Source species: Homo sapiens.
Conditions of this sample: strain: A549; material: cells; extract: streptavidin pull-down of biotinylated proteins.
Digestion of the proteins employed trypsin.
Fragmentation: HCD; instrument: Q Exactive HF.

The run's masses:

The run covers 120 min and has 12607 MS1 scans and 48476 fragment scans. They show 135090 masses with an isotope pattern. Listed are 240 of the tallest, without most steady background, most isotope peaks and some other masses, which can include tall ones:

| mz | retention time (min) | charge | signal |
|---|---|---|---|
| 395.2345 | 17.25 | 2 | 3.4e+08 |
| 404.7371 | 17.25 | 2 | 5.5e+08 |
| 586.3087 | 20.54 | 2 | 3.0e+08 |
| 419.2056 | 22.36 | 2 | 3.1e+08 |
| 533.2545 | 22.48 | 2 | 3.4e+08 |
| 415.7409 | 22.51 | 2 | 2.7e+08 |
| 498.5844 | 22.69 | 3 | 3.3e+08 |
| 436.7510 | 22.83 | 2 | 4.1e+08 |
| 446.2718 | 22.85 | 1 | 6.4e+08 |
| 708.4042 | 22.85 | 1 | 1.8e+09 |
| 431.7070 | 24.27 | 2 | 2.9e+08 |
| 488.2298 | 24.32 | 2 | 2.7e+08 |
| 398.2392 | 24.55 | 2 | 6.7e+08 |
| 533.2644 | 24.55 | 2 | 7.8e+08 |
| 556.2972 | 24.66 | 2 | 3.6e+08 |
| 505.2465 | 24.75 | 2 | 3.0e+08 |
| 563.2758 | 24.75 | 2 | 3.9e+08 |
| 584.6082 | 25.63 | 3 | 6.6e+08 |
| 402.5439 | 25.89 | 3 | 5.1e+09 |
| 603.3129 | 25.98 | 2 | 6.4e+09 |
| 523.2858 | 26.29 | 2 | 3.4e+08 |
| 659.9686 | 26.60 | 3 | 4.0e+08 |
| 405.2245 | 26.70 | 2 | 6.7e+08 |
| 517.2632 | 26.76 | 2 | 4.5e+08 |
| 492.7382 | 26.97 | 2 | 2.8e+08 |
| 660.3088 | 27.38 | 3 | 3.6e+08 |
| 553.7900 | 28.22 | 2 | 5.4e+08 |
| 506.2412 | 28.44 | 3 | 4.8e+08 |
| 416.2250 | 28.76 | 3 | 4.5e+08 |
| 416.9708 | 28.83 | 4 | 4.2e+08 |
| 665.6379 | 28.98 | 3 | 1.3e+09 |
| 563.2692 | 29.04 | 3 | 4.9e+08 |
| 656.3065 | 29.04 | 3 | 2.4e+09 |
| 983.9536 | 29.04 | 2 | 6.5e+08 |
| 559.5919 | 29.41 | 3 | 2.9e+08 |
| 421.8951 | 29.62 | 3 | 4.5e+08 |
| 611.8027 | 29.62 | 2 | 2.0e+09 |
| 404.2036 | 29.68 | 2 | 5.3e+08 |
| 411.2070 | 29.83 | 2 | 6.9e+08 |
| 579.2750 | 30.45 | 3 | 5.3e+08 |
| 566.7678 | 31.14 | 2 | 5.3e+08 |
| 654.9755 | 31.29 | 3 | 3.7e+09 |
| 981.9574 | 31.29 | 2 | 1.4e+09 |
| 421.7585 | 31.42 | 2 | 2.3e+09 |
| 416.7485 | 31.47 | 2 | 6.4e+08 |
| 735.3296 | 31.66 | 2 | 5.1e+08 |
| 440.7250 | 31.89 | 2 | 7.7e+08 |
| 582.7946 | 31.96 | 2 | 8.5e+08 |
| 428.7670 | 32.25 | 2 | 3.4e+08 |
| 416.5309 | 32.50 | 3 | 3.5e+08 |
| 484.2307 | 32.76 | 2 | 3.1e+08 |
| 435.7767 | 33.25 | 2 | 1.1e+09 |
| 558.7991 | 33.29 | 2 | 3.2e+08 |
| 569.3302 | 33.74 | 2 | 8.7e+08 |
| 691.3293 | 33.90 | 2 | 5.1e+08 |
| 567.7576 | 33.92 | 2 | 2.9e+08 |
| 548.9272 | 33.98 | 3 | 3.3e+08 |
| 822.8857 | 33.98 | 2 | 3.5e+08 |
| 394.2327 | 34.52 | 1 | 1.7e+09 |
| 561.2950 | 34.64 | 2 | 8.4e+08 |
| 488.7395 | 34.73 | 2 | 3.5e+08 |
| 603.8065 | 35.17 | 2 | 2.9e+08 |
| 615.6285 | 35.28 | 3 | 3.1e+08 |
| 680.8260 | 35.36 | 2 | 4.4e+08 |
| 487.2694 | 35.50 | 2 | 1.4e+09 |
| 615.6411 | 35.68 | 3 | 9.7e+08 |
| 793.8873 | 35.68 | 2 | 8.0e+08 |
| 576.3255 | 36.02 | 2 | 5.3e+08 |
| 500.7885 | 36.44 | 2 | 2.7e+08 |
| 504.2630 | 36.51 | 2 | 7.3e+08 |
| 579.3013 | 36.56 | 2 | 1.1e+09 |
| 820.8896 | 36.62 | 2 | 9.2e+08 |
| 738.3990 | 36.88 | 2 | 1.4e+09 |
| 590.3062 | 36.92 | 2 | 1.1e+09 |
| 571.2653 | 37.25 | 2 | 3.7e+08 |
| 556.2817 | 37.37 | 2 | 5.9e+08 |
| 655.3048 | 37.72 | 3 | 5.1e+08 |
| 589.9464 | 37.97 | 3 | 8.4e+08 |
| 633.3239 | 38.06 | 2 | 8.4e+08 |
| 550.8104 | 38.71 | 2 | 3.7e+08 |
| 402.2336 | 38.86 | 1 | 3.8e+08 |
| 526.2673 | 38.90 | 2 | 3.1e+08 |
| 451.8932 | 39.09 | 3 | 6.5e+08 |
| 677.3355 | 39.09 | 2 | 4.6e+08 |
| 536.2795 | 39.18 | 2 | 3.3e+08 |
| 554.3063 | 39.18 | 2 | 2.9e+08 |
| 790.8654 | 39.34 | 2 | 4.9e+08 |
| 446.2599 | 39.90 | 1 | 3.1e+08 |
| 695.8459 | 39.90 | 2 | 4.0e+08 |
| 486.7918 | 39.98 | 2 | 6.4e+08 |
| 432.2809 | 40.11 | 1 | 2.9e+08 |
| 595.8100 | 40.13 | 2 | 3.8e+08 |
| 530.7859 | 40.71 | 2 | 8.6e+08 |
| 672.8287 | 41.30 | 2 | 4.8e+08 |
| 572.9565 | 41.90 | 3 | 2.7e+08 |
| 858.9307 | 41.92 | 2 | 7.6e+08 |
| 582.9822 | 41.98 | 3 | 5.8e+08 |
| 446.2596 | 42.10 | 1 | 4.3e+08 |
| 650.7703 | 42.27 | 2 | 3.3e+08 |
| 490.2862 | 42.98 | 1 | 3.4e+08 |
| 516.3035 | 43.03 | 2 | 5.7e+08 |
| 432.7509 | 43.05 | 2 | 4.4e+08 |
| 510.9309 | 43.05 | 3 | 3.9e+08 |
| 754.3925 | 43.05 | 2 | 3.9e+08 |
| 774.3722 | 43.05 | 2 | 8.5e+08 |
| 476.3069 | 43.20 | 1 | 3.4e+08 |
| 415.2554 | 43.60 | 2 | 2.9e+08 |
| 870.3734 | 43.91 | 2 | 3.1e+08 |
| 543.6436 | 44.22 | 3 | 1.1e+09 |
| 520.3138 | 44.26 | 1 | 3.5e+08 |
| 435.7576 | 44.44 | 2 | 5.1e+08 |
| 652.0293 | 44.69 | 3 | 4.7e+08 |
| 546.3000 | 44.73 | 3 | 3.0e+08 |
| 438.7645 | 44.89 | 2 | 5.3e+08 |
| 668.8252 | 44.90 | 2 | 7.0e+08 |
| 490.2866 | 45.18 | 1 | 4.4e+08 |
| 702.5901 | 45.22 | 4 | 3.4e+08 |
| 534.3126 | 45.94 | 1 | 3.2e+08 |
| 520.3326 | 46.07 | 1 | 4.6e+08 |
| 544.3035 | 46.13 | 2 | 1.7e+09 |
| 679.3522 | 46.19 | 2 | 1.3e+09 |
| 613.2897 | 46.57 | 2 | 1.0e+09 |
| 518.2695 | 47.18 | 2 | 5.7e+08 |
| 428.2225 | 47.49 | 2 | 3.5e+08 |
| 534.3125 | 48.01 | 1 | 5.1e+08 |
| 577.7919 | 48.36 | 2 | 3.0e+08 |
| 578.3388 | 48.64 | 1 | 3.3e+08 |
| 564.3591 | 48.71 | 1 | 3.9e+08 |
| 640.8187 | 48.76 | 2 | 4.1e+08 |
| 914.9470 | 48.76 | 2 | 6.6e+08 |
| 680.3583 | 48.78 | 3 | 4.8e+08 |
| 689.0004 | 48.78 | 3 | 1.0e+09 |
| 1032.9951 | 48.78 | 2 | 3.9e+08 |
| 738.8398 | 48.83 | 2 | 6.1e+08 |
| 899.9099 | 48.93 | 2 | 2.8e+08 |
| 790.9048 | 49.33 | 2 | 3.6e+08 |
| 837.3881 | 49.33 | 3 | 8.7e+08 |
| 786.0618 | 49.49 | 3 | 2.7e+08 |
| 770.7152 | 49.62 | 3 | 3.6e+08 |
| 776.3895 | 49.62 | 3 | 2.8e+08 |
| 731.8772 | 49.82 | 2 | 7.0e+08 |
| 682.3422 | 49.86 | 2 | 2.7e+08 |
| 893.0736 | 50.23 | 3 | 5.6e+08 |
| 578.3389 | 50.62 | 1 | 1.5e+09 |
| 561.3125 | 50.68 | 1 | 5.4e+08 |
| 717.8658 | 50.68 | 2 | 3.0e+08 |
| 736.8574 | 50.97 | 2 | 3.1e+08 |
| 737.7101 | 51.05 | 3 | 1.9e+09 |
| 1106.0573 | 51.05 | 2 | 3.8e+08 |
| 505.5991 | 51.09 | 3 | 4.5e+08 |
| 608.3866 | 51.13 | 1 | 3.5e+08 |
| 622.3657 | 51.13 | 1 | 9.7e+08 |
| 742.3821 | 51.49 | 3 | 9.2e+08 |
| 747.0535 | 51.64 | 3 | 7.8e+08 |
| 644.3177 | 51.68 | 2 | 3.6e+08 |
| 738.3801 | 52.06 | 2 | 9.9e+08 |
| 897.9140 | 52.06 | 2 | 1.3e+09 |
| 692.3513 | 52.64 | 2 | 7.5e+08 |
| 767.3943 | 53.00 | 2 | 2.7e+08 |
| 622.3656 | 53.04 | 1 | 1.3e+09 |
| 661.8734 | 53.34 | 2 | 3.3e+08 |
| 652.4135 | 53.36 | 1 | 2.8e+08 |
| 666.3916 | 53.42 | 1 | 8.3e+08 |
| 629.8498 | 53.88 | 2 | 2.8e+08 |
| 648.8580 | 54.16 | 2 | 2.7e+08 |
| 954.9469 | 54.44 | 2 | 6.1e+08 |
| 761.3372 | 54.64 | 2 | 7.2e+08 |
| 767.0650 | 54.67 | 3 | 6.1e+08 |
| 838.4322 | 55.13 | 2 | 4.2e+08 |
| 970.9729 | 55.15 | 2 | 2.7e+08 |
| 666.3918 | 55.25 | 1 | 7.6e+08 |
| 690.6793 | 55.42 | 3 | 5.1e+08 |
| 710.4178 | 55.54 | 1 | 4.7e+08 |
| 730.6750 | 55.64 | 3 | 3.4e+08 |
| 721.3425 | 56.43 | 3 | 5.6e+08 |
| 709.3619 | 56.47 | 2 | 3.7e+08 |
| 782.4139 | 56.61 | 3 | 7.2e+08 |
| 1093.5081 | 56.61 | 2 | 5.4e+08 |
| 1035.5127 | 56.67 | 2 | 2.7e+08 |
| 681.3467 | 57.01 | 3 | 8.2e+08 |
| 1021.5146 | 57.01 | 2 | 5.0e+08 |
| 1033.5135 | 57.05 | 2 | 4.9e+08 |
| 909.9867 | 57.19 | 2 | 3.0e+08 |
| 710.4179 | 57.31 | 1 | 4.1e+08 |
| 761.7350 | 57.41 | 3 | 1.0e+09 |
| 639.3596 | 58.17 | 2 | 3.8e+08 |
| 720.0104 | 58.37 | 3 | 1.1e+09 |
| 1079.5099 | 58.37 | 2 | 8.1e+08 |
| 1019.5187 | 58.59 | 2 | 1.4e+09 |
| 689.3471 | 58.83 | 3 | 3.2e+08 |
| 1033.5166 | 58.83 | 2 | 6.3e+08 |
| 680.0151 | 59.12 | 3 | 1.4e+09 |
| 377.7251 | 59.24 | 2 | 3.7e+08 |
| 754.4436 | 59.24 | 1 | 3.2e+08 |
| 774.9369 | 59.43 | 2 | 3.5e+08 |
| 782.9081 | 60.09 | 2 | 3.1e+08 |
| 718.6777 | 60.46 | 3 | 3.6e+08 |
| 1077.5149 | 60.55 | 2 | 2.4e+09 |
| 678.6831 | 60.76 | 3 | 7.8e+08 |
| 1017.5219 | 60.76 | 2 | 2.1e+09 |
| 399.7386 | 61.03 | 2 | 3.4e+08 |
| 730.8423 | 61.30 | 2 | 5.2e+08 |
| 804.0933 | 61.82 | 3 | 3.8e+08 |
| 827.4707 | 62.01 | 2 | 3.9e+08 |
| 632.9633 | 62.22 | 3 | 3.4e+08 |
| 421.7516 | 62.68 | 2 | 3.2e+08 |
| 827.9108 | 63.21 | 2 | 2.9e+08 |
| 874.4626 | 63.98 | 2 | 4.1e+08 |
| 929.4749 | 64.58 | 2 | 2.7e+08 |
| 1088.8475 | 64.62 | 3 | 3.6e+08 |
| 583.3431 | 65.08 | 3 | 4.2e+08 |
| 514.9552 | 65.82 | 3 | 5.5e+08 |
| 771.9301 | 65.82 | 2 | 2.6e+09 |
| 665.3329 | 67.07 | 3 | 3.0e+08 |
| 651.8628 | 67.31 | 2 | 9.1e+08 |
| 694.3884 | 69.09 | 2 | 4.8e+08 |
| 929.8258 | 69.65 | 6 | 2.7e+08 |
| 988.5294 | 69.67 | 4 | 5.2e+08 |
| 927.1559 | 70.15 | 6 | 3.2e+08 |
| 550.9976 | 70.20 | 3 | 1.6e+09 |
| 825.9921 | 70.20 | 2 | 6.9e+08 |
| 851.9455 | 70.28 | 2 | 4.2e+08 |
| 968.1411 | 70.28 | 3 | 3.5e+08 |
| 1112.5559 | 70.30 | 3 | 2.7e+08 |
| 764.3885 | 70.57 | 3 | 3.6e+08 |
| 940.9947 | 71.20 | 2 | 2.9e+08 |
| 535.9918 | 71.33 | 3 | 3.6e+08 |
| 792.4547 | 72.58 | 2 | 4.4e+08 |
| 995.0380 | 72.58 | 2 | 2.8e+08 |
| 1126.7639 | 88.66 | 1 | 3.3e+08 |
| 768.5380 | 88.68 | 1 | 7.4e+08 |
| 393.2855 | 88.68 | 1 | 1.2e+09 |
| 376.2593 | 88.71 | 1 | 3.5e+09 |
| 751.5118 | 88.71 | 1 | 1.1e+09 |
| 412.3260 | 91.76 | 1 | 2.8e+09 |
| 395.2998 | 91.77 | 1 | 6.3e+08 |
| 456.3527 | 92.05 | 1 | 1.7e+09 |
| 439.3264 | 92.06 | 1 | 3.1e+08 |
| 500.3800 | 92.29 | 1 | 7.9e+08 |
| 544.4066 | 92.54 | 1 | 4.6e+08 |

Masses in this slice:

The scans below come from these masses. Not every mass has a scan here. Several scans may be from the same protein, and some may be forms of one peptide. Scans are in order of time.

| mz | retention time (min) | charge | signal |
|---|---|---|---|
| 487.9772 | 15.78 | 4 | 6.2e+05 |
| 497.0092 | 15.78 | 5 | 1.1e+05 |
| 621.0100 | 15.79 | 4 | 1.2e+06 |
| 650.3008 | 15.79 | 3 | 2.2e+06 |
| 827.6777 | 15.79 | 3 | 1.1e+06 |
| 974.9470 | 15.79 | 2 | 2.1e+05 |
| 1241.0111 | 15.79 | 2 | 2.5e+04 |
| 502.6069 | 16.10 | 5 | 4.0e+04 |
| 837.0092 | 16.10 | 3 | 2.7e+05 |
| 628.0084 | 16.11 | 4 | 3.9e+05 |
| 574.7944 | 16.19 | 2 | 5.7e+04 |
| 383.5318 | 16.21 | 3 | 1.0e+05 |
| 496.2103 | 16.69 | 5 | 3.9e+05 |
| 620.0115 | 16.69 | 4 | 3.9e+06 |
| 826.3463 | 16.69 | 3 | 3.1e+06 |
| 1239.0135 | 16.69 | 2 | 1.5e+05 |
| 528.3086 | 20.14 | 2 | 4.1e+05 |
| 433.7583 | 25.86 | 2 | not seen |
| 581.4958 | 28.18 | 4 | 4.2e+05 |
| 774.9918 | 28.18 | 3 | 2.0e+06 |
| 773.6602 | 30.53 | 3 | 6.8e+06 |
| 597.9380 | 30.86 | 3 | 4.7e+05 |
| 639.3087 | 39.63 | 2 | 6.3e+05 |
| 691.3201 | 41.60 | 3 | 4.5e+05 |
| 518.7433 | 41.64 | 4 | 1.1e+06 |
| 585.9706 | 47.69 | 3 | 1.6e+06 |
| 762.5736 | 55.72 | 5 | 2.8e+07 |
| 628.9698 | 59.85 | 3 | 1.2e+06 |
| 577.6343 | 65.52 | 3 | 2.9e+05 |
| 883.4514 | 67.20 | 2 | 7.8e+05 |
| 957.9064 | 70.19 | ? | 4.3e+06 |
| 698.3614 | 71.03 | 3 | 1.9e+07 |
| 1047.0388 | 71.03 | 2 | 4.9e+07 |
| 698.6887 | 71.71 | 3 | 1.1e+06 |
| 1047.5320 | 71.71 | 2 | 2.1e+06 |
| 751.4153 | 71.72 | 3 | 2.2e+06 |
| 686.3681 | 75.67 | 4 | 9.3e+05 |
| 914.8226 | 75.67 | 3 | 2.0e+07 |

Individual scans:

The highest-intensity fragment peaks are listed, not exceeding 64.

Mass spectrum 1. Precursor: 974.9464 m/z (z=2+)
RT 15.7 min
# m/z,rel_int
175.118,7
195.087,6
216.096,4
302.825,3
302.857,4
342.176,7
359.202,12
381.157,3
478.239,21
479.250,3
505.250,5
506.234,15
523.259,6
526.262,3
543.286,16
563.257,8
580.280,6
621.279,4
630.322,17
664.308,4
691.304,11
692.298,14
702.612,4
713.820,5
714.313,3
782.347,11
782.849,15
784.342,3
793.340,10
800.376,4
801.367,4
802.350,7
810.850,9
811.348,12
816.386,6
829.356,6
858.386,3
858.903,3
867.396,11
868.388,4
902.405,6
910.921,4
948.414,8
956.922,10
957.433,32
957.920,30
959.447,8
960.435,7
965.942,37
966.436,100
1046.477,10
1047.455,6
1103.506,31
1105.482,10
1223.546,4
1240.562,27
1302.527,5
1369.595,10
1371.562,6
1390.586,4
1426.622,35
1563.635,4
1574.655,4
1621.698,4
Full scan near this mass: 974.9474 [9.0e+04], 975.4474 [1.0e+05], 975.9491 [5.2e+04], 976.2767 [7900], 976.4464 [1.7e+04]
Ranked matches:
- QSLGHGQ[Deamidated]HGSGSGQSPSPSR, very high, 99%
Matched peaks: y1 = 175.118; GH internal = 195.087; b2 = 216.096; y3-NH3 = 342.176; y3 = 359.202; b5-H2O = 505.250; b5-NH3 = 506.234; b5 = 523.259; y5-NH3 = 526.262; y5 = 543.286; b6-NH3 = 563.257; b6 = 580.280; y6 = 630.322; b7-H2O = 691.304; b7-NH3 = 692.298; y15++ = 713.820; y16++ = 782.347; y16++ iso1 = 782.849; y17-NH3++ = 802.350; y17++ = 810.850; y17++ iso1 = 811.348; b8-NH3 = 829.356; y18-H2O++ = 858.386; y18++ = 867.396; y19-NH3++ = 902.405; y19++ = 910.921; y10 = 959.447; precursor-H2O++ = 965.942; precursor-NH3++ = 966.436; y11 = 1046.477; b11 = 1047.455; y12 = 1103.506; y13-NH3 = 1223.546; y13 = 1240.562; b14-NH3 = 1302.527; y14 = 1369.595; y15 = 1426.622

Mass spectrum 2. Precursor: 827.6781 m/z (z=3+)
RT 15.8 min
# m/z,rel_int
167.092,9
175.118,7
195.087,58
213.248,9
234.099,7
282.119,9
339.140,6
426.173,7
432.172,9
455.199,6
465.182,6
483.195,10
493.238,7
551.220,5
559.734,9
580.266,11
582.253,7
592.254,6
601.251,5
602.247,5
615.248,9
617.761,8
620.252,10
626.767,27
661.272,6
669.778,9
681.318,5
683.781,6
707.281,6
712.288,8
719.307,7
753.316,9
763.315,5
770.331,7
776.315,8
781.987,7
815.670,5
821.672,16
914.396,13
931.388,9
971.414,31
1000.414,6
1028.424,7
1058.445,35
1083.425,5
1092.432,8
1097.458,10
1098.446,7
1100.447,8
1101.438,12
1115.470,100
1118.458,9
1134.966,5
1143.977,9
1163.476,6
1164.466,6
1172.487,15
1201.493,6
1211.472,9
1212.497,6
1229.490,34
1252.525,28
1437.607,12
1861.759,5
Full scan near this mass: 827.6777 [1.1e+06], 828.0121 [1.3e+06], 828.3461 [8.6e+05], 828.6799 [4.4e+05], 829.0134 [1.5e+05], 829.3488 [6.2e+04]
Ranked matches:
- HGSGSGHSSSYGQHGSGSGW[Trp->Kynurenin]SSSSGR, high, 90%
Matched peaks: a2 = 167.092; y1 = 175.118; b2 = 195.087; b3 = 282.119; b4 = 339.140; b5 = 426.173; b10-H2O++ = 432.172; a6 = 455.199; b6-H2O = 465.182; b6 = 483.195; y5 = 493.238; b12++ = 551.220; y6 = 580.266; a7 = 592.254; b7-H2O = 602.247; b13++ = 615.248; y13-H2O++ = 617.761; b7 = 620.252; y13++ = 626.767; b14++ = 683.781; b8 = 707.281; b15++ = 712.288; y15++ = 719.307; y7-NH3 = 753.316; y25+++ = 781.987; precursor-H2O+++ = 821.672; y9 = 914.396; y19++ = 931.388; y10 = 971.414; y21++ = 1028.424; y11 = 1058.445; b12-H2O = 1083.425; y12-H2O = 1097.458; y12-NH3 = 1098.446; y23++ = 1100.447; b12 = 1101.438; y12 = 1115.470; y24-H2O++ = 1134.966; y24++ = 1143.977; y25-H2O++ = 1163.476; y25++ = 1172.487; a13 = 1201.493; b13-H2O = 1211.472; b13 = 1229.490; y13 = 1252.525; y15 = 1437.607; y19 = 1861.759

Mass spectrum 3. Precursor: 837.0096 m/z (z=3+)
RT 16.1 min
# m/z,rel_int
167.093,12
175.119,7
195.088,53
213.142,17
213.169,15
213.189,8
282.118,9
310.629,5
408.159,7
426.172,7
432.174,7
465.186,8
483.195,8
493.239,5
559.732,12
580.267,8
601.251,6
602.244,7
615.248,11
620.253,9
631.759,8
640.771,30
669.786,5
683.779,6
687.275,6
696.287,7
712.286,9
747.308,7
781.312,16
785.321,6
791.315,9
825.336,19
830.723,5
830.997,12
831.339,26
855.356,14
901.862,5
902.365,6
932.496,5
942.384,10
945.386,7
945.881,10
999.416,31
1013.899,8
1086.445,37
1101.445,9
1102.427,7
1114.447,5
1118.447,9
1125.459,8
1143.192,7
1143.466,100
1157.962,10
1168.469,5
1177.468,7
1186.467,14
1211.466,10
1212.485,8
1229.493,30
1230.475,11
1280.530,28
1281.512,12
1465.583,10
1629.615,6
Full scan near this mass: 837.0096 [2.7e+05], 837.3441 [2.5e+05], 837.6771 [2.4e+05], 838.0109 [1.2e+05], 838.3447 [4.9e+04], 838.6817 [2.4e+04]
Against scan 2, the neutral mass is about 27.99 Da heavier. The peaks in common include that scan's b12, b13, b13++, b14++, b15++, y1, y5 and y6. Moved by the same mass: scan 2's y9 to 942.384, y10 to 999.416, y11 to 1086.445, y12 to 1143.466, y13 to 1280.530.
Ranked matches:
- HGSGSGHSSSYGQHGSGSGW[Dioxidation]SSSSGR, high, 90%
Matched peaks: a2 = 167.093; y1 = 175.119; b2 = 195.088; b3 = 282.118; b7++ = 310.629; b5-H2O = 408.159; b5 = 426.172; b10-H2O++ = 432.174; b6-H2O = 465.186; b6 = 483.195; y5 = 493.239; y6 = 580.267; b7-H2O = 602.244; b13++ = 615.248; b7 = 620.253; y13-H2O++ = 631.759; y13++ = 640.771; b14++ = 683.779; y14-NH3++ = 696.287; b15++ = 712.286; y7-NH3 = 781.312; y25+++ = 791.315; precursor-H2O+++ = 830.997; precursor-NH3+++ = 831.339; y8 = 855.356; y18++ = 901.862; y18++ iso1 = 902.365; y9 = 942.384; y19++ = 945.386; y19++ iso1 = 945.881; y10 = 999.416; y20++ = 1013.899; y11 = 1086.445; b12 = 1101.445; y23++ = 1114.447; y12-H2O = 1125.459; y12 = 1143.466; y24++ = 1157.962; y25-H2O++ = 1177.468; y25++ = 1186.467; b13-H2O = 1211.466; b13-NH3 = 1212.485; b13 = 1229.493; y13 = 1280.530; y15 = 1465.583

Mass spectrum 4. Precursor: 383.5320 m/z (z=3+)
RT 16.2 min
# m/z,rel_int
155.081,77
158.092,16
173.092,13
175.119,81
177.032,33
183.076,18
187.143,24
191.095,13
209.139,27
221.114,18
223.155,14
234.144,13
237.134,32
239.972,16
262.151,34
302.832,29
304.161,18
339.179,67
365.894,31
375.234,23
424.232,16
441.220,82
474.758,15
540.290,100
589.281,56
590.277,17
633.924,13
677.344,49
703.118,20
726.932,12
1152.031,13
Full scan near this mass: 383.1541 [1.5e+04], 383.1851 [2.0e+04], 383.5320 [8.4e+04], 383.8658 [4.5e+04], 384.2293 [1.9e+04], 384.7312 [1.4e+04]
Ranked matches:
- EATGLHVHER, very high, 99%
Matched peaks: y1-NH3 = 158.092; a2 = 173.092; y1 = 175.119; b2-H2O = 183.076; HV-CO internal = 209.139; y3++ = 221.114; HV internal = 237.134; y2 = 304.161; y5++ = 339.179; y7++ = 424.232; y3 = 441.220; y8++ = 474.758; y4 = 540.290; y5 = 677.344

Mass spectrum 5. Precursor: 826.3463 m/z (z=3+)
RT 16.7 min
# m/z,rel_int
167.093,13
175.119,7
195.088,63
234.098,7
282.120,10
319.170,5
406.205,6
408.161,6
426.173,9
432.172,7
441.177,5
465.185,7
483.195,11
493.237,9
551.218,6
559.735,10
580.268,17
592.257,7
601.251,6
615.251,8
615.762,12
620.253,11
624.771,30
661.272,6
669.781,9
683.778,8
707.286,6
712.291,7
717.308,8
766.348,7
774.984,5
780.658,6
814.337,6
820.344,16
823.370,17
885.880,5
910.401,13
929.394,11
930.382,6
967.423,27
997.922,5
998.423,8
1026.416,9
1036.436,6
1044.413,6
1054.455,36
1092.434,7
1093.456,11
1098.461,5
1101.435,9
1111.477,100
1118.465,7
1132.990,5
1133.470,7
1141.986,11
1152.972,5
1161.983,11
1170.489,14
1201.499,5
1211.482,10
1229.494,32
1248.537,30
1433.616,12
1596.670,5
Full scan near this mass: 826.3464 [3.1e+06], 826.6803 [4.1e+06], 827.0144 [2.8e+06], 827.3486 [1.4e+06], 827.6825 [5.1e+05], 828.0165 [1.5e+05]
Relative to scan 2, this peptide measures about 4.00 Da lighter. The peaks in common include that scan's b12++, b13, b13++, b14++, b15++, y1, y5 and y6. Moved by the same mass: that scan's y9 to 910.401, y10 to 967.423, y11 to 1054.455, y12 to 1111.477, y13 to 1248.537.
Ranked matches:
- HGSGSGHSSSYGQHGSGSGWSSSSGR, very high, 99%
Matched peaks: a2 = 167.093; y1 = 175.119; b2 = 195.088; b3 = 282.120; y3 = 319.170; y4 = 406.205; b5-H2O = 408.161; b5 = 426.173; b10-H2O++ = 432.172; b10++ = 441.177; b6-H2O = 465.185; b6 = 483.195; y5 = 493.237; b12++ = 551.218; y6 = 580.268; a7 = 592.257; b13++ = 615.251; y13-H2O++ = 615.762; b7 = 620.253; y13++ = 624.771; b14++ = 683.778; b8 = 707.286; b15++ = 712.291; y15++ = 717.308; y7 = 766.348; y25+++ = 780.658; precursor-H2O+++ = 820.344; y8 = 823.370; y18++ = 885.880; y9 = 910.401; y19++ = 929.394; y10 = 967.423; y20++ = 997.922; y20++ iso1 = 998.423; b11 = 1044.413; y11 = 1054.455; y23++ = 1098.461; b12 = 1101.435; y12 = 1111.477; y24-NH3++ = 1133.470; y25++ = 1170.489; a13 = 1201.499; b13-H2O = 1211.482; b13 = 1229.494; y13 = 1248.537; y15 = 1433.616; y16 = 1596.670

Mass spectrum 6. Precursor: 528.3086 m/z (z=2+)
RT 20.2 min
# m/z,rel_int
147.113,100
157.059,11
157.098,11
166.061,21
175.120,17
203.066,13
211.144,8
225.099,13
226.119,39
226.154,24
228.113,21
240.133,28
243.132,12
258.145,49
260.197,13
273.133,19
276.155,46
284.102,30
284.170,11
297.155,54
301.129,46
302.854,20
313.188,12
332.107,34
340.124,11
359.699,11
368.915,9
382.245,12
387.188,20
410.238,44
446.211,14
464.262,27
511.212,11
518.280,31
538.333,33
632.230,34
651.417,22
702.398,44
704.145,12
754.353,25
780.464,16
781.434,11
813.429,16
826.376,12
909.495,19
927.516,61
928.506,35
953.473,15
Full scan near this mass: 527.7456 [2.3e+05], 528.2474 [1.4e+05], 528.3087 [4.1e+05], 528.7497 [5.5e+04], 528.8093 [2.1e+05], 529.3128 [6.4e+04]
Ranked matches:
- KPQAILEEK, very high, 99%
Matched peaks: y1 = 147.113; PQ internal = 226.119; b2 = 226.154; LE internal = 243.132; y2-H2O = 258.145; y2 = 276.155; PQA internal = 297.155; QAI internal = 313.188; y3-H2O = 387.188; PQAI internal = 410.238; y8++ = 464.262; y4 = 518.280; b5 = 538.333; b6 = 651.417; y6 = 702.398; b7 = 780.464; y7-NH3 = 813.429; b8 = 909.495; y8 = 927.516

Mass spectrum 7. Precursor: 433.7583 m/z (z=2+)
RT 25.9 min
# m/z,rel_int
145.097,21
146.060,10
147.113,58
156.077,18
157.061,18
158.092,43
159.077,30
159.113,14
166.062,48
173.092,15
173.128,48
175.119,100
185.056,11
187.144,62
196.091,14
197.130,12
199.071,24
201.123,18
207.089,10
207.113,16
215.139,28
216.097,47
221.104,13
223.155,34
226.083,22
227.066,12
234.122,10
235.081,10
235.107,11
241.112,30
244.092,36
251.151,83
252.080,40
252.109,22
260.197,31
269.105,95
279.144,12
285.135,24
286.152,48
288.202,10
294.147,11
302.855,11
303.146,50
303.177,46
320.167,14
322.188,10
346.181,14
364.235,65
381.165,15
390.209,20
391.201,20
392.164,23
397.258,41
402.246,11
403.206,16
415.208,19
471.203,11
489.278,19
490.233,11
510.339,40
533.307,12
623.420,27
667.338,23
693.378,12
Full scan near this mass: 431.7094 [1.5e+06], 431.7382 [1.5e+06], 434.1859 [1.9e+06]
Ranked matches:
- NEILHLK, high, 95%
Matched peaks: y1 = 147.113; a2 = 216.097; b2-H2O = 226.083; b2-NH3 = 227.066; b2 = 244.092; y2 = 260.197; y3 = 397.258; y4 = 510.339; y5 = 623.420

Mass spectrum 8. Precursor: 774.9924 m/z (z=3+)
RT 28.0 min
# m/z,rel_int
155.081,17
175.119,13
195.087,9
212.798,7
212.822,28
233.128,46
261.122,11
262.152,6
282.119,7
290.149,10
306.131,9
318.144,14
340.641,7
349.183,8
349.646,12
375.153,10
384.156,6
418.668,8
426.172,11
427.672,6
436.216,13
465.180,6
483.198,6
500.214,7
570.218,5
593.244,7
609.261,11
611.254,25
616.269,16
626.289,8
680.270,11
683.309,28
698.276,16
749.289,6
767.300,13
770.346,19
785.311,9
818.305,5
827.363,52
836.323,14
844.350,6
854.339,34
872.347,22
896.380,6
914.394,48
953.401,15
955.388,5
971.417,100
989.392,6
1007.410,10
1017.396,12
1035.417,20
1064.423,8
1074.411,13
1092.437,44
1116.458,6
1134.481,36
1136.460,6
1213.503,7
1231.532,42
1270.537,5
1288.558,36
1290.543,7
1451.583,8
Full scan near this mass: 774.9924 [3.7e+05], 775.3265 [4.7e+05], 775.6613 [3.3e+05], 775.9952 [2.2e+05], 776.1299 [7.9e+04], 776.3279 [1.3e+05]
Ranked matches:
- HGSGSGQSSSYGPYGSGSGW[Trp->Kynurenin]SSSR, high, 90%
Matched peaks: GP internal = 155.081; y1 = 175.119; b2 = 195.087; PY-CO internal = 233.128; PY internal = 261.122; y2 = 262.152; b3 = 282.119; b7++ = 306.131; YGP internal = 318.144; b8-H2O++ = 340.641; y3 = 349.183; b8++ = 349.646; b9-H2O++ = 384.156; b5 = 426.172; b10-H2O++ = 427.672; y4 = 436.216; b6-H2O = 465.180; b6 = 483.198; b7-H2O = 593.244; y5-NH3 = 609.261; b7 = 611.254; y12++ = 616.269; y5 = 626.289; b8-H2O = 680.270; y6 = 683.309; b9-H2O = 767.300; y7 = 770.346; b9 = 785.311; y8 = 827.363; a10 = 844.350; b10-H2O = 854.339; b10 = 872.347; y9-H2O = 896.380; y9 = 914.394; y10-H2O = 953.401; y10 = 971.417; a11 = 1007.410; b11-H2O = 1017.396; b11 = 1035.417; b12-H2O = 1074.411; b12 = 1092.437; y11-H2O = 1116.458; y11 = 1134.481; y12 = 1231.532; y13-H2O = 1270.537; y13 = 1288.558

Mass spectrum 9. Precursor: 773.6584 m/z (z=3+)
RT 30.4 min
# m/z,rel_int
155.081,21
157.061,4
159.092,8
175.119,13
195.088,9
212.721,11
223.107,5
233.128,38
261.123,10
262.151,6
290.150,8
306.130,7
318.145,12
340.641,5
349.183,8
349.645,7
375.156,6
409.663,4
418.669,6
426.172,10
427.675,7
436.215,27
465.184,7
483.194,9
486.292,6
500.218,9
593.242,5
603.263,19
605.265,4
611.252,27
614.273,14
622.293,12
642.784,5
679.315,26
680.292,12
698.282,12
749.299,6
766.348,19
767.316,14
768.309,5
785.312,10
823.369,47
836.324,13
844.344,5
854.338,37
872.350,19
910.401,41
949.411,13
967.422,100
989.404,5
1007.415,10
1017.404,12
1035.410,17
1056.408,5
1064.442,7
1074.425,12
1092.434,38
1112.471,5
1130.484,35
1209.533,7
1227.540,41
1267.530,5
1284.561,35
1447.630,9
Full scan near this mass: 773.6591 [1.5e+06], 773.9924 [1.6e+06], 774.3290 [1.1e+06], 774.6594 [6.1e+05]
Compared with scan 8, the neutral mass is about 4.00 Da lighter. The peaks in common include scan 8's b9, b10, b11, b12, y1, y2, y3 and y4. Shifted by that mass: that scan's y5 to 622.293, y6 to 679.315, y7 to 766.348, y8 to 823.369, y9 to 910.401.
Ranked matches:
- HGSGSGQSSSYGPYGSGSGWSSSR, very high, 99%
Matched peaks: GP internal = 155.081; imm. W = 159.092; y1 = 175.119; b2 = 195.088; PY-CO internal = 233.128; PY internal = 261.123; y2 = 262.151; b7++ = 306.130; YGP internal = 318.145; b8-H2O++ = 340.641; y3 = 349.183; b8++ = 349.645; b5 = 426.172; b10-H2O++ = 427.675; y4 = 436.215; b6-H2O = 465.184; b6 = 483.194; b7-H2O = 593.242; y5-NH3 = 605.265; b7 = 611.252; y12++ = 614.273; y5 = 622.293; y13++ = 642.784; y6 = 679.315; b8 = 698.282; y7 = 766.348; b17-H2O++ = 768.309; b9 = 785.312; y8 = 823.369; b10-H2O = 854.338; b10 = 872.350; y9 = 910.401; y10-H2O = 949.411; y10 = 967.422; a11 = 1007.415; b11-H2O = 1017.404; b11 = 1035.410; a12 = 1064.442; b12-H2O = 1074.425; b12 = 1092.434; y11-H2O = 1112.471; y11 = 1130.484; y12-H2O = 1209.533; y12 = 1227.540; y13-NH3 = 1267.530; y13 = 1284.561; y14 = 1447.630

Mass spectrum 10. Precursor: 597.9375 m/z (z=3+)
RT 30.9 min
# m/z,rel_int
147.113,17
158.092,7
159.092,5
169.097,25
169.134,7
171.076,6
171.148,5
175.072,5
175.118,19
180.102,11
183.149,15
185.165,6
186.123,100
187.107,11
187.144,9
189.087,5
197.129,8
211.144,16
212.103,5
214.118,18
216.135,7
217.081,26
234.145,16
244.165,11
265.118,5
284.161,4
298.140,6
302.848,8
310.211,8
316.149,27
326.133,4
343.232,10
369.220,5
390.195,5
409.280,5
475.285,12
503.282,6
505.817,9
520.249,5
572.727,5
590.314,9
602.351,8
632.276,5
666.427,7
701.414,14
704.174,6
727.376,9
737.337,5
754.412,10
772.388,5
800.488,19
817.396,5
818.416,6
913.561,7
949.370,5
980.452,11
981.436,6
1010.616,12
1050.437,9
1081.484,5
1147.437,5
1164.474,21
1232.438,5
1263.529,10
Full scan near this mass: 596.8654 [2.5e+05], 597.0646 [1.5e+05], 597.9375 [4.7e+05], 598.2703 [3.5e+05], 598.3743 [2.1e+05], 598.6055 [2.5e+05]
Ranked matches:
- NVTDVVNTC[Cysteinyl]HDAGISK, high, 90%
Matched peaks: y1 = 147.113; a2 = 186.123; b2 = 214.118; y2-H2O = 216.135; y2 = 234.145; b3-NH3 = 298.140; VTD internal = 316.149; y5 = 475.285; y6 = 590.314; y11++ = 632.276; y7 = 727.376; y9 = 1050.437; y10 = 1164.474

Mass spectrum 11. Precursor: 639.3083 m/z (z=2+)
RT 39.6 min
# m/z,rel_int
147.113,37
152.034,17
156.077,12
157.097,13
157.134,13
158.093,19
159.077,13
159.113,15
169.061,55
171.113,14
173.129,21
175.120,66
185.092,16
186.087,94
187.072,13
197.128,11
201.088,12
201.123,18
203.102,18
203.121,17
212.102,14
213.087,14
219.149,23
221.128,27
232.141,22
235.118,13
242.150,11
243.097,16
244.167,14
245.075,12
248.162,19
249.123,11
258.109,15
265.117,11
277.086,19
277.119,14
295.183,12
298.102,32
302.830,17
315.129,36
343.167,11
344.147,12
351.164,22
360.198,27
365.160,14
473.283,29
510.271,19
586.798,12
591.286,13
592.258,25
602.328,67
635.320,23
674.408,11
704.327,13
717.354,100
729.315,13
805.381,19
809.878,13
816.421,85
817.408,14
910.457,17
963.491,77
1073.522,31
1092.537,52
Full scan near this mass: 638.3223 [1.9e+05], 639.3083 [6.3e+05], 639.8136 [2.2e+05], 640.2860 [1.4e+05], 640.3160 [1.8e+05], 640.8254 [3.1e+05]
Ranked matches:
- GQEFVDEIQGR, very high, 99%
Matched peaks: a2 = 158.093; b2-NH3 = 169.061; y1 = 175.120; b2 = 186.087; y2 = 232.141; IQ internal = 242.150; DE internal = 245.075; EF-CO internal = 249.123; QE internal = 258.109; EF internal = 277.119; b3-NH3 = 298.102; b3 = 315.129; VDE internal = 344.147; y3 = 360.198; y4 = 473.283; y5 = 602.328; y6 = 717.354; y7 = 816.421; y8 = 963.491; y9 = 1092.537

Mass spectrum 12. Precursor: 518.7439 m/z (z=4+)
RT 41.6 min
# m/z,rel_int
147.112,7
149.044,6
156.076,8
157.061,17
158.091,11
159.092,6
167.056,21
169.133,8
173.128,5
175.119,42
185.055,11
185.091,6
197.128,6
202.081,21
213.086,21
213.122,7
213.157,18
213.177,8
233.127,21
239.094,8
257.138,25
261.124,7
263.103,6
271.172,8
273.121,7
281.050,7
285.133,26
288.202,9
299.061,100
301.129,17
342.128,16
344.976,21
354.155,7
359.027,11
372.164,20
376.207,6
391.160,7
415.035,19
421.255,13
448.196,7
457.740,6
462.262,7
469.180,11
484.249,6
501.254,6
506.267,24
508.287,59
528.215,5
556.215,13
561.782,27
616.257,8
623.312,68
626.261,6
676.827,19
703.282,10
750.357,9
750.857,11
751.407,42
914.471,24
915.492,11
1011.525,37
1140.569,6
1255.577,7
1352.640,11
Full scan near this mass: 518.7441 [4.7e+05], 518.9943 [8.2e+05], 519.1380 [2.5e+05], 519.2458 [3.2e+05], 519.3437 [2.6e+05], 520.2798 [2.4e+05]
Ranked matches:
- SNAYHFPDEPYKDGYIR, very high, 99%
Matched peaks: y1-NH3 = 158.091; y1 = 175.119; b2-NH3 = 185.055; PD-CO internal = 185.091; b2 = 202.081; PD internal = 213.086; PY-CO internal = 233.127; HF-CO internal = 257.138; PY internal = 261.124; y2-NH3 = 271.172; b3 = 273.121; HF internal = 285.133; y2 = 288.202; YH internal = 301.129; PDE internal = 342.128; AYH internal = 372.164; y6++ = 376.207; YHF internal = 448.196; y7++ = 457.740; y8++ = 506.267; y4 = 508.287; b5-NH3 = 556.215; y9-H2O++ = 561.782; y5 = 623.312; y11++ = 676.827; b6-NH3 = 703.282; y12++ = 750.357; y12++ iso1 = 750.857; y6 = 751.407; y7 = 914.471; y8 = 1011.525; y9 = 1140.569; y10 = 1255.577; y11 = 1352.640

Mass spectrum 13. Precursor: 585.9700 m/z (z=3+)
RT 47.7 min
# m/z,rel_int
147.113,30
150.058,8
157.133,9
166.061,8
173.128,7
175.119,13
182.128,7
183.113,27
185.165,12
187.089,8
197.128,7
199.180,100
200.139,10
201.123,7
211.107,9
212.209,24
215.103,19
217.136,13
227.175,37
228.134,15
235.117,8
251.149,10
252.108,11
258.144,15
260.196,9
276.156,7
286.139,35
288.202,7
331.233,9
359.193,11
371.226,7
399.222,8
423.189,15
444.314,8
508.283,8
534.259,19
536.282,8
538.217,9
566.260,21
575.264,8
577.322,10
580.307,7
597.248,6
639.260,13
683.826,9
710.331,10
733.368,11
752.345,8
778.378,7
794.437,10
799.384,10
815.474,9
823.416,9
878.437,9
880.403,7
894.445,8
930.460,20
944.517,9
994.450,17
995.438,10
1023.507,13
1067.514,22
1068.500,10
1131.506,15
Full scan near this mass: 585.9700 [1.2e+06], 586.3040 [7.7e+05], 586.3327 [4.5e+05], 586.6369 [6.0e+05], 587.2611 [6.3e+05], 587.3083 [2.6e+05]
Ranked matches:
- LLVDAIHNQLTDM[Oxidation]EK, very high, 99%
Matched peaks: y1 = 147.113; a2 = 199.180; b2 = 227.175; y2-H2O = 258.144; y2 = 276.156; VDA internal = 286.139; y3-CH4SO = 359.193; LVDA internal = 399.222; y3 = 423.189; y9-CH4SO++ = 534.259; y4 = 538.217; y9++ = 566.260; y5-CH4SO = 575.264; y5 = 639.260; y6 = 752.345; y7 = 880.403; y8 = 994.450; y9-CH4SO = 1067.514; y9 = 1131.506

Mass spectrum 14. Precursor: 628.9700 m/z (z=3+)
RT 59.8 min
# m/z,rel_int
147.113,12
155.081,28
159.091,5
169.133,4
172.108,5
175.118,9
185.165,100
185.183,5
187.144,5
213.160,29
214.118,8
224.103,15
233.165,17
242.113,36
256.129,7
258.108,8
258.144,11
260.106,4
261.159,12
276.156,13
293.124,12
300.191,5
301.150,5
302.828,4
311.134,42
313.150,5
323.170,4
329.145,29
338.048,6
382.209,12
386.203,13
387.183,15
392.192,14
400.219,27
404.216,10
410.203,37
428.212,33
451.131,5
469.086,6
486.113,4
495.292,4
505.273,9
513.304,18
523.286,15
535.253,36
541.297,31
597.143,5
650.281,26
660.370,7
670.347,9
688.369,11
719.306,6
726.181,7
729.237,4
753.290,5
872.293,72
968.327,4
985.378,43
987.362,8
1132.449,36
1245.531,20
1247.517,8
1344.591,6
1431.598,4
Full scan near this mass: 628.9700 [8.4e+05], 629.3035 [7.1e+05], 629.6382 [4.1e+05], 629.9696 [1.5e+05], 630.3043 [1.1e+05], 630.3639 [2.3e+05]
Ranked matches:
- VLPGSSVLFLC[Cysteinyl]DMQEK, high, 90%
Matched peaks: y1 = 147.113; PG internal = 155.081; a2 = 185.165; b2 = 213.160; PGS-H2O internal = 224.103; LF-CO internal = 233.165; PGS internal = 242.113; QE internal = 258.108; y2-H2O = 258.144; MQ internal = 260.106; LF internal = 261.159; y2 = 276.156; SVL internal = 300.191; PGSS internal = 329.145; C[Cysteinyl]D internal = 338.048; y3-H2O = 386.203; y3-NH3 = 387.183; y3 = 404.216; PGSSV internal = 428.212; LC[Cysteinyl]D internal = 451.131; C[Cysteinyl]DM internal = 469.086; a6 = 513.304; b6-H2O = 523.286; y4 = 535.253; b6 = 541.297; C[Cysteinyl]DMQ internal = 597.143; y5 = 650.281; y6 = 872.293; y7 = 985.378; y8 = 1132.449; y9 = 1245.531; y10 = 1344.591

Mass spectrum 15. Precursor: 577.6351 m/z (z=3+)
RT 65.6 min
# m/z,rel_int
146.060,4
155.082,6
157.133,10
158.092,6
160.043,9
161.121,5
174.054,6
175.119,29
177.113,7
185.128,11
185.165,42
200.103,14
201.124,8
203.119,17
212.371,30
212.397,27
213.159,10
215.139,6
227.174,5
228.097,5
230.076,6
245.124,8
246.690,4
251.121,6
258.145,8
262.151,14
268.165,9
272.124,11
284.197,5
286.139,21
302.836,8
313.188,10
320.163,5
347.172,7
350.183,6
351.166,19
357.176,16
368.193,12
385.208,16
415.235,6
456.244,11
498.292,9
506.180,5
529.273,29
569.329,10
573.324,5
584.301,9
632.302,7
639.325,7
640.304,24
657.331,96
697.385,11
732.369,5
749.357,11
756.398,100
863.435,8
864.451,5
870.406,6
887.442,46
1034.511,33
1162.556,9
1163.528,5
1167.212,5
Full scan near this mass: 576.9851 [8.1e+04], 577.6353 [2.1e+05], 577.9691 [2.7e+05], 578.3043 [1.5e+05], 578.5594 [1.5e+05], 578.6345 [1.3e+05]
Ranked matches: no reliable match

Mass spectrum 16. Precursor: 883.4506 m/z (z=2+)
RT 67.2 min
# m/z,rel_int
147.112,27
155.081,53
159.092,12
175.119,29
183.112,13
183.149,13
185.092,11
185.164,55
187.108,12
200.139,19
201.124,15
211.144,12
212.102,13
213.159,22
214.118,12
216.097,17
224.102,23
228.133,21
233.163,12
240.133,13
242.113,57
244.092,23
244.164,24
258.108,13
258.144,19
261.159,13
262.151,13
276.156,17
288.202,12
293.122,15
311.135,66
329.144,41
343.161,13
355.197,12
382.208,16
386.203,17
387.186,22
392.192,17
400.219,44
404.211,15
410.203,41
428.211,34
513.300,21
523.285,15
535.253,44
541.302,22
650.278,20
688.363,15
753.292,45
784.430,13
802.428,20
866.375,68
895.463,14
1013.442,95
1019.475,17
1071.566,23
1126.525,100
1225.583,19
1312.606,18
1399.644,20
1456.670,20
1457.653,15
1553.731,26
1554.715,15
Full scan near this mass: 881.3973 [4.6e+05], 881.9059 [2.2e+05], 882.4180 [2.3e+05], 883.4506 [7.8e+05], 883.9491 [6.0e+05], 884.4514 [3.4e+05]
Against scan 14, the neutral mass is about 119.00 Da lighter. The peaks in common include that scan's b2, b6, y1, y2, y3, y4 and y5. Moved by the same mass: scan 14's y6 to 753.292, y7 to 866.375, y8 to 1013.442, y9 to 1126.525, y10 to 1225.583.
Ranked matches:
- VLPGSSVLFLCDMQEK, very high, 99%
Matched peaks: y1 = 147.112; PG internal = 155.081; LP-CO internal = 183.149; a2 = 185.164; SV internal = 187.108; LP internal = 211.144; b2 = 213.159; PGS-H2O internal = 224.102; LF-CO internal = 233.163; PGS internal = 242.113; QE internal = 258.108; y2-H2O = 258.144; LF internal = 261.159; y2 = 276.156; PGSS internal = 329.144; LPGS internal = 355.197; y3-H2O = 386.203; y3-NH3 = 387.186; y3 = 404.211; PGSSV internal = 428.211; a6 = 513.300; b6-H2O = 523.285; y4 = 535.253; b6 = 541.302; y5 = 650.278; y6 = 753.292; y7 = 866.375; y8 = 1013.442; y9 = 1126.525; y10 = 1225.583; y11 = 1312.606; y12 = 1399.644; y13 = 1456.670; y14 = 1553.731

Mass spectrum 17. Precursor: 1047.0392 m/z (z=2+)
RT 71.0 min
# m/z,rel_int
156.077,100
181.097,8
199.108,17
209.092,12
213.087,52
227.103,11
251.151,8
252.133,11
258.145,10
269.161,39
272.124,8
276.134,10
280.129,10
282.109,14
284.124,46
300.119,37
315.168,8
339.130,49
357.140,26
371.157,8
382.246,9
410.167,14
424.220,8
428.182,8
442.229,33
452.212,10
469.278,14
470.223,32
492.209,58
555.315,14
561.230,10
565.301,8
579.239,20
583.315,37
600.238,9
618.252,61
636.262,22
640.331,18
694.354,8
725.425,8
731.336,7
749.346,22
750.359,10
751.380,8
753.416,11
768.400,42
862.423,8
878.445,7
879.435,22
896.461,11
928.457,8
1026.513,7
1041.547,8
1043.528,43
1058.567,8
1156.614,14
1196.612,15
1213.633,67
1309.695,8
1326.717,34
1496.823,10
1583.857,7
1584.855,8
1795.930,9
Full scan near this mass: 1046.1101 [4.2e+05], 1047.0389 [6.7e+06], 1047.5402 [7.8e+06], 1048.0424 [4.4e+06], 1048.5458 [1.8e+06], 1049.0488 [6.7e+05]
Ranked matches:
- EPAPDSGLLGLFQGQNSLLH, very high, 99%
Matched peaks: y1 = 156.077; a2 = 199.108; b2-H2O = 209.092; PD internal = 213.087; b2 = 227.103; y2-H2O = 251.151; SGL internal = 258.145; y2 = 269.161; FQ internal = 276.134; b3-H2O = 280.129; PDS-H2O internal = 282.109; APD internal = 284.124; PDS internal = 300.119; NSL internal = 315.168; PDSG internal = 357.140; APDS internal = 371.157; y3 = 382.246; y4 = 469.278; PDSGL internal = 470.223; b5-H2O = 492.209; b6-H2O = 579.239; y5 = 583.315; b7-H2O = 636.262; y6-NH3 = 694.354; b8-H2O = 749.346; y7-NH3 = 751.380; y7 = 768.400; y8-H2O = 878.445; y8-NH3 = 879.435; y8 = 896.461; y9 = 1043.528; y10 = 1156.614; y11-NH3 = 1196.612; y11 = 1213.633; y12-NH3 = 1309.695; y12 = 1326.717; y14 = 1496.823; y15 = 1583.857; y15 iso1 = 1584.855; y17 = 1795.930

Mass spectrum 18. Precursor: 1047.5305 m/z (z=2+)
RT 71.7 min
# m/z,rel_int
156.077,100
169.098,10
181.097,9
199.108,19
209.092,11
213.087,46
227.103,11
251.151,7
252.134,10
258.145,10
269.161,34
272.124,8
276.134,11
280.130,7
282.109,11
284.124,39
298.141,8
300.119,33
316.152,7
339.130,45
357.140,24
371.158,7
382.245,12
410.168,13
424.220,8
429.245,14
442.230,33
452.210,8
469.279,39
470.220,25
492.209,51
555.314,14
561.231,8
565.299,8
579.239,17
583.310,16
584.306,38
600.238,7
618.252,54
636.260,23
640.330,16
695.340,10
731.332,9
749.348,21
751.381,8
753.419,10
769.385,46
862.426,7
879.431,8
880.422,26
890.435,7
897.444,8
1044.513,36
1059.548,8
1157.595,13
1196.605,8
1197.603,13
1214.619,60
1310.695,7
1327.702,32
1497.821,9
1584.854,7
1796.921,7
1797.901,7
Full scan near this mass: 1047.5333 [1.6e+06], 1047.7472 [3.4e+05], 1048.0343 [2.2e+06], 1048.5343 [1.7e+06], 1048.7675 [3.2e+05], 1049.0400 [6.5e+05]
Compared with scan 17, this peptide measures about 0.98 Da heavier. Shared peaks include that scan's b2, y1, y2, y3 and y4. Moved by the same mass: scan 17's y5 to 584.306, y7 to 769.385, y8 to 897.444, y9 to 1044.513, y10 to 1157.595.
Ranked matches:
- EPAPDSGLLGLFQGQN[Deamidated]SLLH, high, 95%
Matched peaks: y1 = 156.077; PA internal = 169.098; a2 = 199.108; b2-H2O = 209.092; PD internal = 213.087; b2 = 227.103; y2-H2O = 251.151; SGL internal = 258.145; y2 = 269.161; FQ internal = 276.134; b3-H2O = 280.130; PDS-H2O internal = 282.109; APD internal = 284.124; b3 = 298.141; PDS internal = 300.119; N[Deamidated]SL internal = 316.152; PDSG internal = 357.140; APDS internal = 371.158; y3 = 382.245; y4 = 469.279; b5-H2O = 492.209; b6-H2O = 579.239; PDSGLL internal = 583.310; y5 = 584.306; b7-H2O = 636.260; y6-NH3 = 695.340; b8-H2O = 749.348; y7-H2O = 751.381; y7 = 769.385; b9-H2O = 862.426; y8-H2O = 879.431; y8-NH3 = 880.422; y8 = 897.444; y9 = 1044.513; y10 = 1157.595; y11-H2O = 1196.605; y11 = 1214.619; y12 = 1327.702; y14 = 1497.821; y15 = 1584.854; y17 = 1796.921

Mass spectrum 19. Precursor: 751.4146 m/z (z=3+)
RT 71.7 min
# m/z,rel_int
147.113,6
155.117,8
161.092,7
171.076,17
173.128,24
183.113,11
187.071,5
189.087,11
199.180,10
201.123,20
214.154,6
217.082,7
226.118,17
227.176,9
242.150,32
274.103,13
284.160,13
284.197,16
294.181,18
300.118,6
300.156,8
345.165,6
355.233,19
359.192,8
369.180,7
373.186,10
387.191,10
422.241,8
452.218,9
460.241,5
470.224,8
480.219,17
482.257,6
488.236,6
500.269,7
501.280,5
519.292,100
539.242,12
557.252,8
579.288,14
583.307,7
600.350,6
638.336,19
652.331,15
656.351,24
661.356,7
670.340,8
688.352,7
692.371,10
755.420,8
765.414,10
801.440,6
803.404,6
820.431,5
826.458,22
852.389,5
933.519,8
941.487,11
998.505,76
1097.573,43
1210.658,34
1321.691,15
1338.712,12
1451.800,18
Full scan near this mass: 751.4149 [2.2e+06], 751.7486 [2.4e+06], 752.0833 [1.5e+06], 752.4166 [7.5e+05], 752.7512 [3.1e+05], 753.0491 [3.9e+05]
Ranked matches:
- LSTSEGLILQLVGDAVHPQFK, very high, 99%
Matched peaks: y1 = 147.113; ST-CO internal = 161.092; ST-H2O internal = 171.076; a2 = 173.128; b2-H2O = 183.113; EG internal = 187.071; ST internal = 189.087; LI-CO internal = 199.180; b2 = 201.123; LQ-CO internal = 214.154; SE internal = 217.082; PQ internal = 226.118; LI internal = 227.176; LQ internal = 242.150; SEG internal = 274.103; b3-H2O = 284.160; GLI internal = 284.197; y2 = 294.181; EGL internal = 300.156; ILQ internal = 355.233; PQF internal = 373.186; y3 = 422.241; y4-H2O = 501.280; y4 = 519.292; b6-H2O = 557.252; y5 = 656.351; b7-H2O = 670.340; b7 = 688.352; y6 = 755.420; b8 = 801.440; y7 = 826.458; y8 = 941.487; y9 = 998.505; y10 = 1097.573; y11 = 1210.658; y12-NH3 = 1321.691; y12 = 1338.712; y13 = 1451.800

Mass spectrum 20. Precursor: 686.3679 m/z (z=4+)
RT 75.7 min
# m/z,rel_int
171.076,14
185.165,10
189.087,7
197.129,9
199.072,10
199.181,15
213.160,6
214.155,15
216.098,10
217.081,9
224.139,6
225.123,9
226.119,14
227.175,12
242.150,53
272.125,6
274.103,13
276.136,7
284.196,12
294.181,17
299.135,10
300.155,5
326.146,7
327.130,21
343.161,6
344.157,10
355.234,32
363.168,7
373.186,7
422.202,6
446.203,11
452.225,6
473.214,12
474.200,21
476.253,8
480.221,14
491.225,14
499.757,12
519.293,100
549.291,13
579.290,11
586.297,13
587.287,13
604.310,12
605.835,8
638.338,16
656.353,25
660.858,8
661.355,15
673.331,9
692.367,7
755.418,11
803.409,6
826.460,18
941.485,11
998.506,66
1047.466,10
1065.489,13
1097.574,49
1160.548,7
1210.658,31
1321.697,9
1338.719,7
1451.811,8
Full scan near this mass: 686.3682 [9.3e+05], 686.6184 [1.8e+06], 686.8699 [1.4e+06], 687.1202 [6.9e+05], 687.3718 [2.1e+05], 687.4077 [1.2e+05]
Against scan 19, the neutral mass is about 490.22 Da heavier. The peaks in common include that scan's y6, y7, y8, y9, y10, y11, y12 and y13.
Ranked matches:
- QSGAFLSTSEGLILQLVGDAVHPQFK, very high, 99%
Matched peaks: ST-H2O internal = 171.076; LV-CO internal = 185.165; ST internal = 189.087; b2-NH3 = 199.072; LI-CO internal = 199.181; LV internal = 213.160; LQ-CO internal = 214.155; b2 = 216.098; SE internal = 217.081; PQ internal = 226.119; LI internal = 227.175; LQ internal = 242.150; VGD internal = 272.125; SEG internal = 274.103; QF internal = 276.136; GLI internal = 284.196; y2 = 294.181; EGL internal = 300.155; b4-H2O = 326.146; b4-NH3 = 327.130; VGDA internal = 343.161; b4 = 344.157; ILQ internal = 355.234; SGAF internal = 363.168; PQF internal = 373.186; b5-H2O = 473.214; b5-NH3 = 474.200; b5 = 491.225; y9++ = 499.757; y4 = 519.293; y10++ = 549.291; b6-H2O = 586.297; b6-NH3 = 587.287; b6 = 604.310; y11++ = 605.835; y5 = 656.353; y12-H2O++ = 660.858; y12-NH3++ = 661.355; b7-H2O = 673.331; y6 = 755.418; y7 = 826.460; y8 = 941.485; y9 = 998.506; b11-H2O = 1047.466; b11 = 1065.489; y10 = 1097.574; y11 = 1210.658; y12-NH3 = 1321.697; y12 = 1338.719; y13 = 1451.811

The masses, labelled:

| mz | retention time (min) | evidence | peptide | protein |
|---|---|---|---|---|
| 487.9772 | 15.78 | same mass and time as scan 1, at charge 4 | QSLGHGQ[Deamidated]HGSGSGQSPSPSR | HRNR, a contaminant |
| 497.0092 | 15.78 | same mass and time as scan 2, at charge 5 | HGSGSGHSSSYGQHGSGSGW[Trp->Kynurenin]SSSSGR | HRNR, a contaminant |
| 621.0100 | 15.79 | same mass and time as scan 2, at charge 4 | HGSGSGHSSSYGQHGSGSGW[Trp->Kynurenin]SSSSGR | HRNR, a contaminant |
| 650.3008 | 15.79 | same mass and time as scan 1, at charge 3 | QSLGHGQ[Deamidated]HGSGSGQSPSPSR | HRNR, a contaminant |
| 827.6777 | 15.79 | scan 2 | HGSGSGHSSSYGQHGSGSGW[Trp->Kynurenin]SSSSGR | HRNR, a contaminant |
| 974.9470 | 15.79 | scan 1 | QSLGHGQ[Deamidated]HGSGSGQSPSPSR | HRNR, a contaminant |
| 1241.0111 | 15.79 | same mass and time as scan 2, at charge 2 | HGSGSGHSSSYGQHGSGSGW[Trp->Kynurenin]SSSSGR | HRNR, a contaminant |
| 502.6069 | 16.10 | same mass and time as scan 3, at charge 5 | HGSGSGHSSSYGQHGSGSGW[Dioxidation]SSSSGR | HRNR, a contaminant |
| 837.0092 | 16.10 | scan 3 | HGSGSGHSSSYGQHGSGSGW[Dioxidation]SSSSGR | HRNR, a contaminant |
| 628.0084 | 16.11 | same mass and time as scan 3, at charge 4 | HGSGSGHSSSYGQHGSGSGW[Dioxidation]SSSSGR | HRNR, a contaminant |
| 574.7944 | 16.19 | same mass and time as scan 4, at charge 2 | EATGLHVHER | ARID2 |
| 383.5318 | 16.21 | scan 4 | EATGLHVHER | ARID2 |
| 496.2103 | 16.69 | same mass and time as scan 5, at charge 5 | HGSGSGHSSSYGQHGSGSGWSSSSGR | HRNR, a contaminant |
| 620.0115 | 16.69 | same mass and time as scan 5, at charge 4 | HGSGSGHSSSYGQHGSGSGWSSSSGR | HRNR, a contaminant |
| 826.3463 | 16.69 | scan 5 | HGSGSGHSSSYGQHGSGSGWSSSSGR | HRNR, a contaminant |
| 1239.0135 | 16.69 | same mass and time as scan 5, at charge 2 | HGSGSGHSSSYGQHGSGSGWSSSSGR | HRNR, a contaminant |
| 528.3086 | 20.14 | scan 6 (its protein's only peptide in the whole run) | KPQAILEEK | AFAP1 (rests on one peptide) |
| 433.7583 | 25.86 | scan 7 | NEILHLK | WDR73 (or a close relative) |
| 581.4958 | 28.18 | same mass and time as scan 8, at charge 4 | HGSGSGQSSSYGPYGSGSGW[Trp->Kynurenin]SSSR | HRNR, a contaminant |
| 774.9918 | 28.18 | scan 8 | HGSGSGQSSSYGPYGSGSGW[Trp->Kynurenin]SSSR | HRNR, a contaminant |
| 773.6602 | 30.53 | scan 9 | HGSGSGQSSSYGPYGSGSGWSSSR | HRNR, a contaminant |
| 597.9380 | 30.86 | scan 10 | NVTDVVNTC[Cysteinyl]HDAGISK | RTCB |
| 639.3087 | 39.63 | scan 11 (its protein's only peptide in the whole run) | GQEFVDEIQGR | BIRC2 (rests on one peptide) |
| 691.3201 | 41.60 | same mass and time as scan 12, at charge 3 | SNAYHFPDEPYKDGYIR | UFSP2 |
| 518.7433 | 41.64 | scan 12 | SNAYHFPDEPYKDGYIR | UFSP2 |
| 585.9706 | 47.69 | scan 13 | LLVDAIHNQLTDM[Oxidation]EK | UFSP2 |
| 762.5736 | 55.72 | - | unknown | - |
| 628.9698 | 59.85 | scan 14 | VLPGSSVLFLC[Cysteinyl]DMQEK | ISOC2 |
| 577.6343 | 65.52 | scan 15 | unknown | - |
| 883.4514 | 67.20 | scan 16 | VLPGSSVLFLCDMQEK | ISOC2 |
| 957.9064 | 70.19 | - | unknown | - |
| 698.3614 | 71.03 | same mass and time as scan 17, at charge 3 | EPAPDSGLLGLFQGQNSLLH | ISOC2 |
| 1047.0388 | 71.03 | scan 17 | EPAPDSGLLGLFQGQNSLLH | ISOC2 |
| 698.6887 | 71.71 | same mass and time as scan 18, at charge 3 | EPAPDSGLLGLFQGQN[Deamidated]SLLH | ISOC2 |
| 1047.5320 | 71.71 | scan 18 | EPAPDSGLLGLFQGQN[Deamidated]SLLH | ISOC2 |
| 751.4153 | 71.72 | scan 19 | LSTSEGLILQLVGDAVHPQFK | ISOC2 |
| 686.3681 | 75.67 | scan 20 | QSGAFLSTSEGLILQLVGDAVHPQFK | ISOC2 |
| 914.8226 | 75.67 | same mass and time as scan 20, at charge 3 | QSGAFLSTSEGLILQLVGDAVHPQFK | ISOC2 |

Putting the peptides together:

- Scans 1, 2, 3, 5, 8 and 9: 3 peptides of Hornerin (HRNR, Q86YZ3), a common contaminant. These scans cover residues 992-1011, 1365-1390 and 1954-1977 of its 2850 residues.
- Scans 12 and 13: 2 peptides of Ufm1-specific protease 2 (UFSP2, Q9NUQ7). These scans cover residues 168-182 and 246-262 of its 469 residues.
- Scans 14, 16, 17, 18, 19 and 20: 4 peptides of Isochorismatase domain-containing protein 2 (ISOC2, Q96AB3). These scans cover residues 11-26, 153-178 and 186-205 of its 205 residues.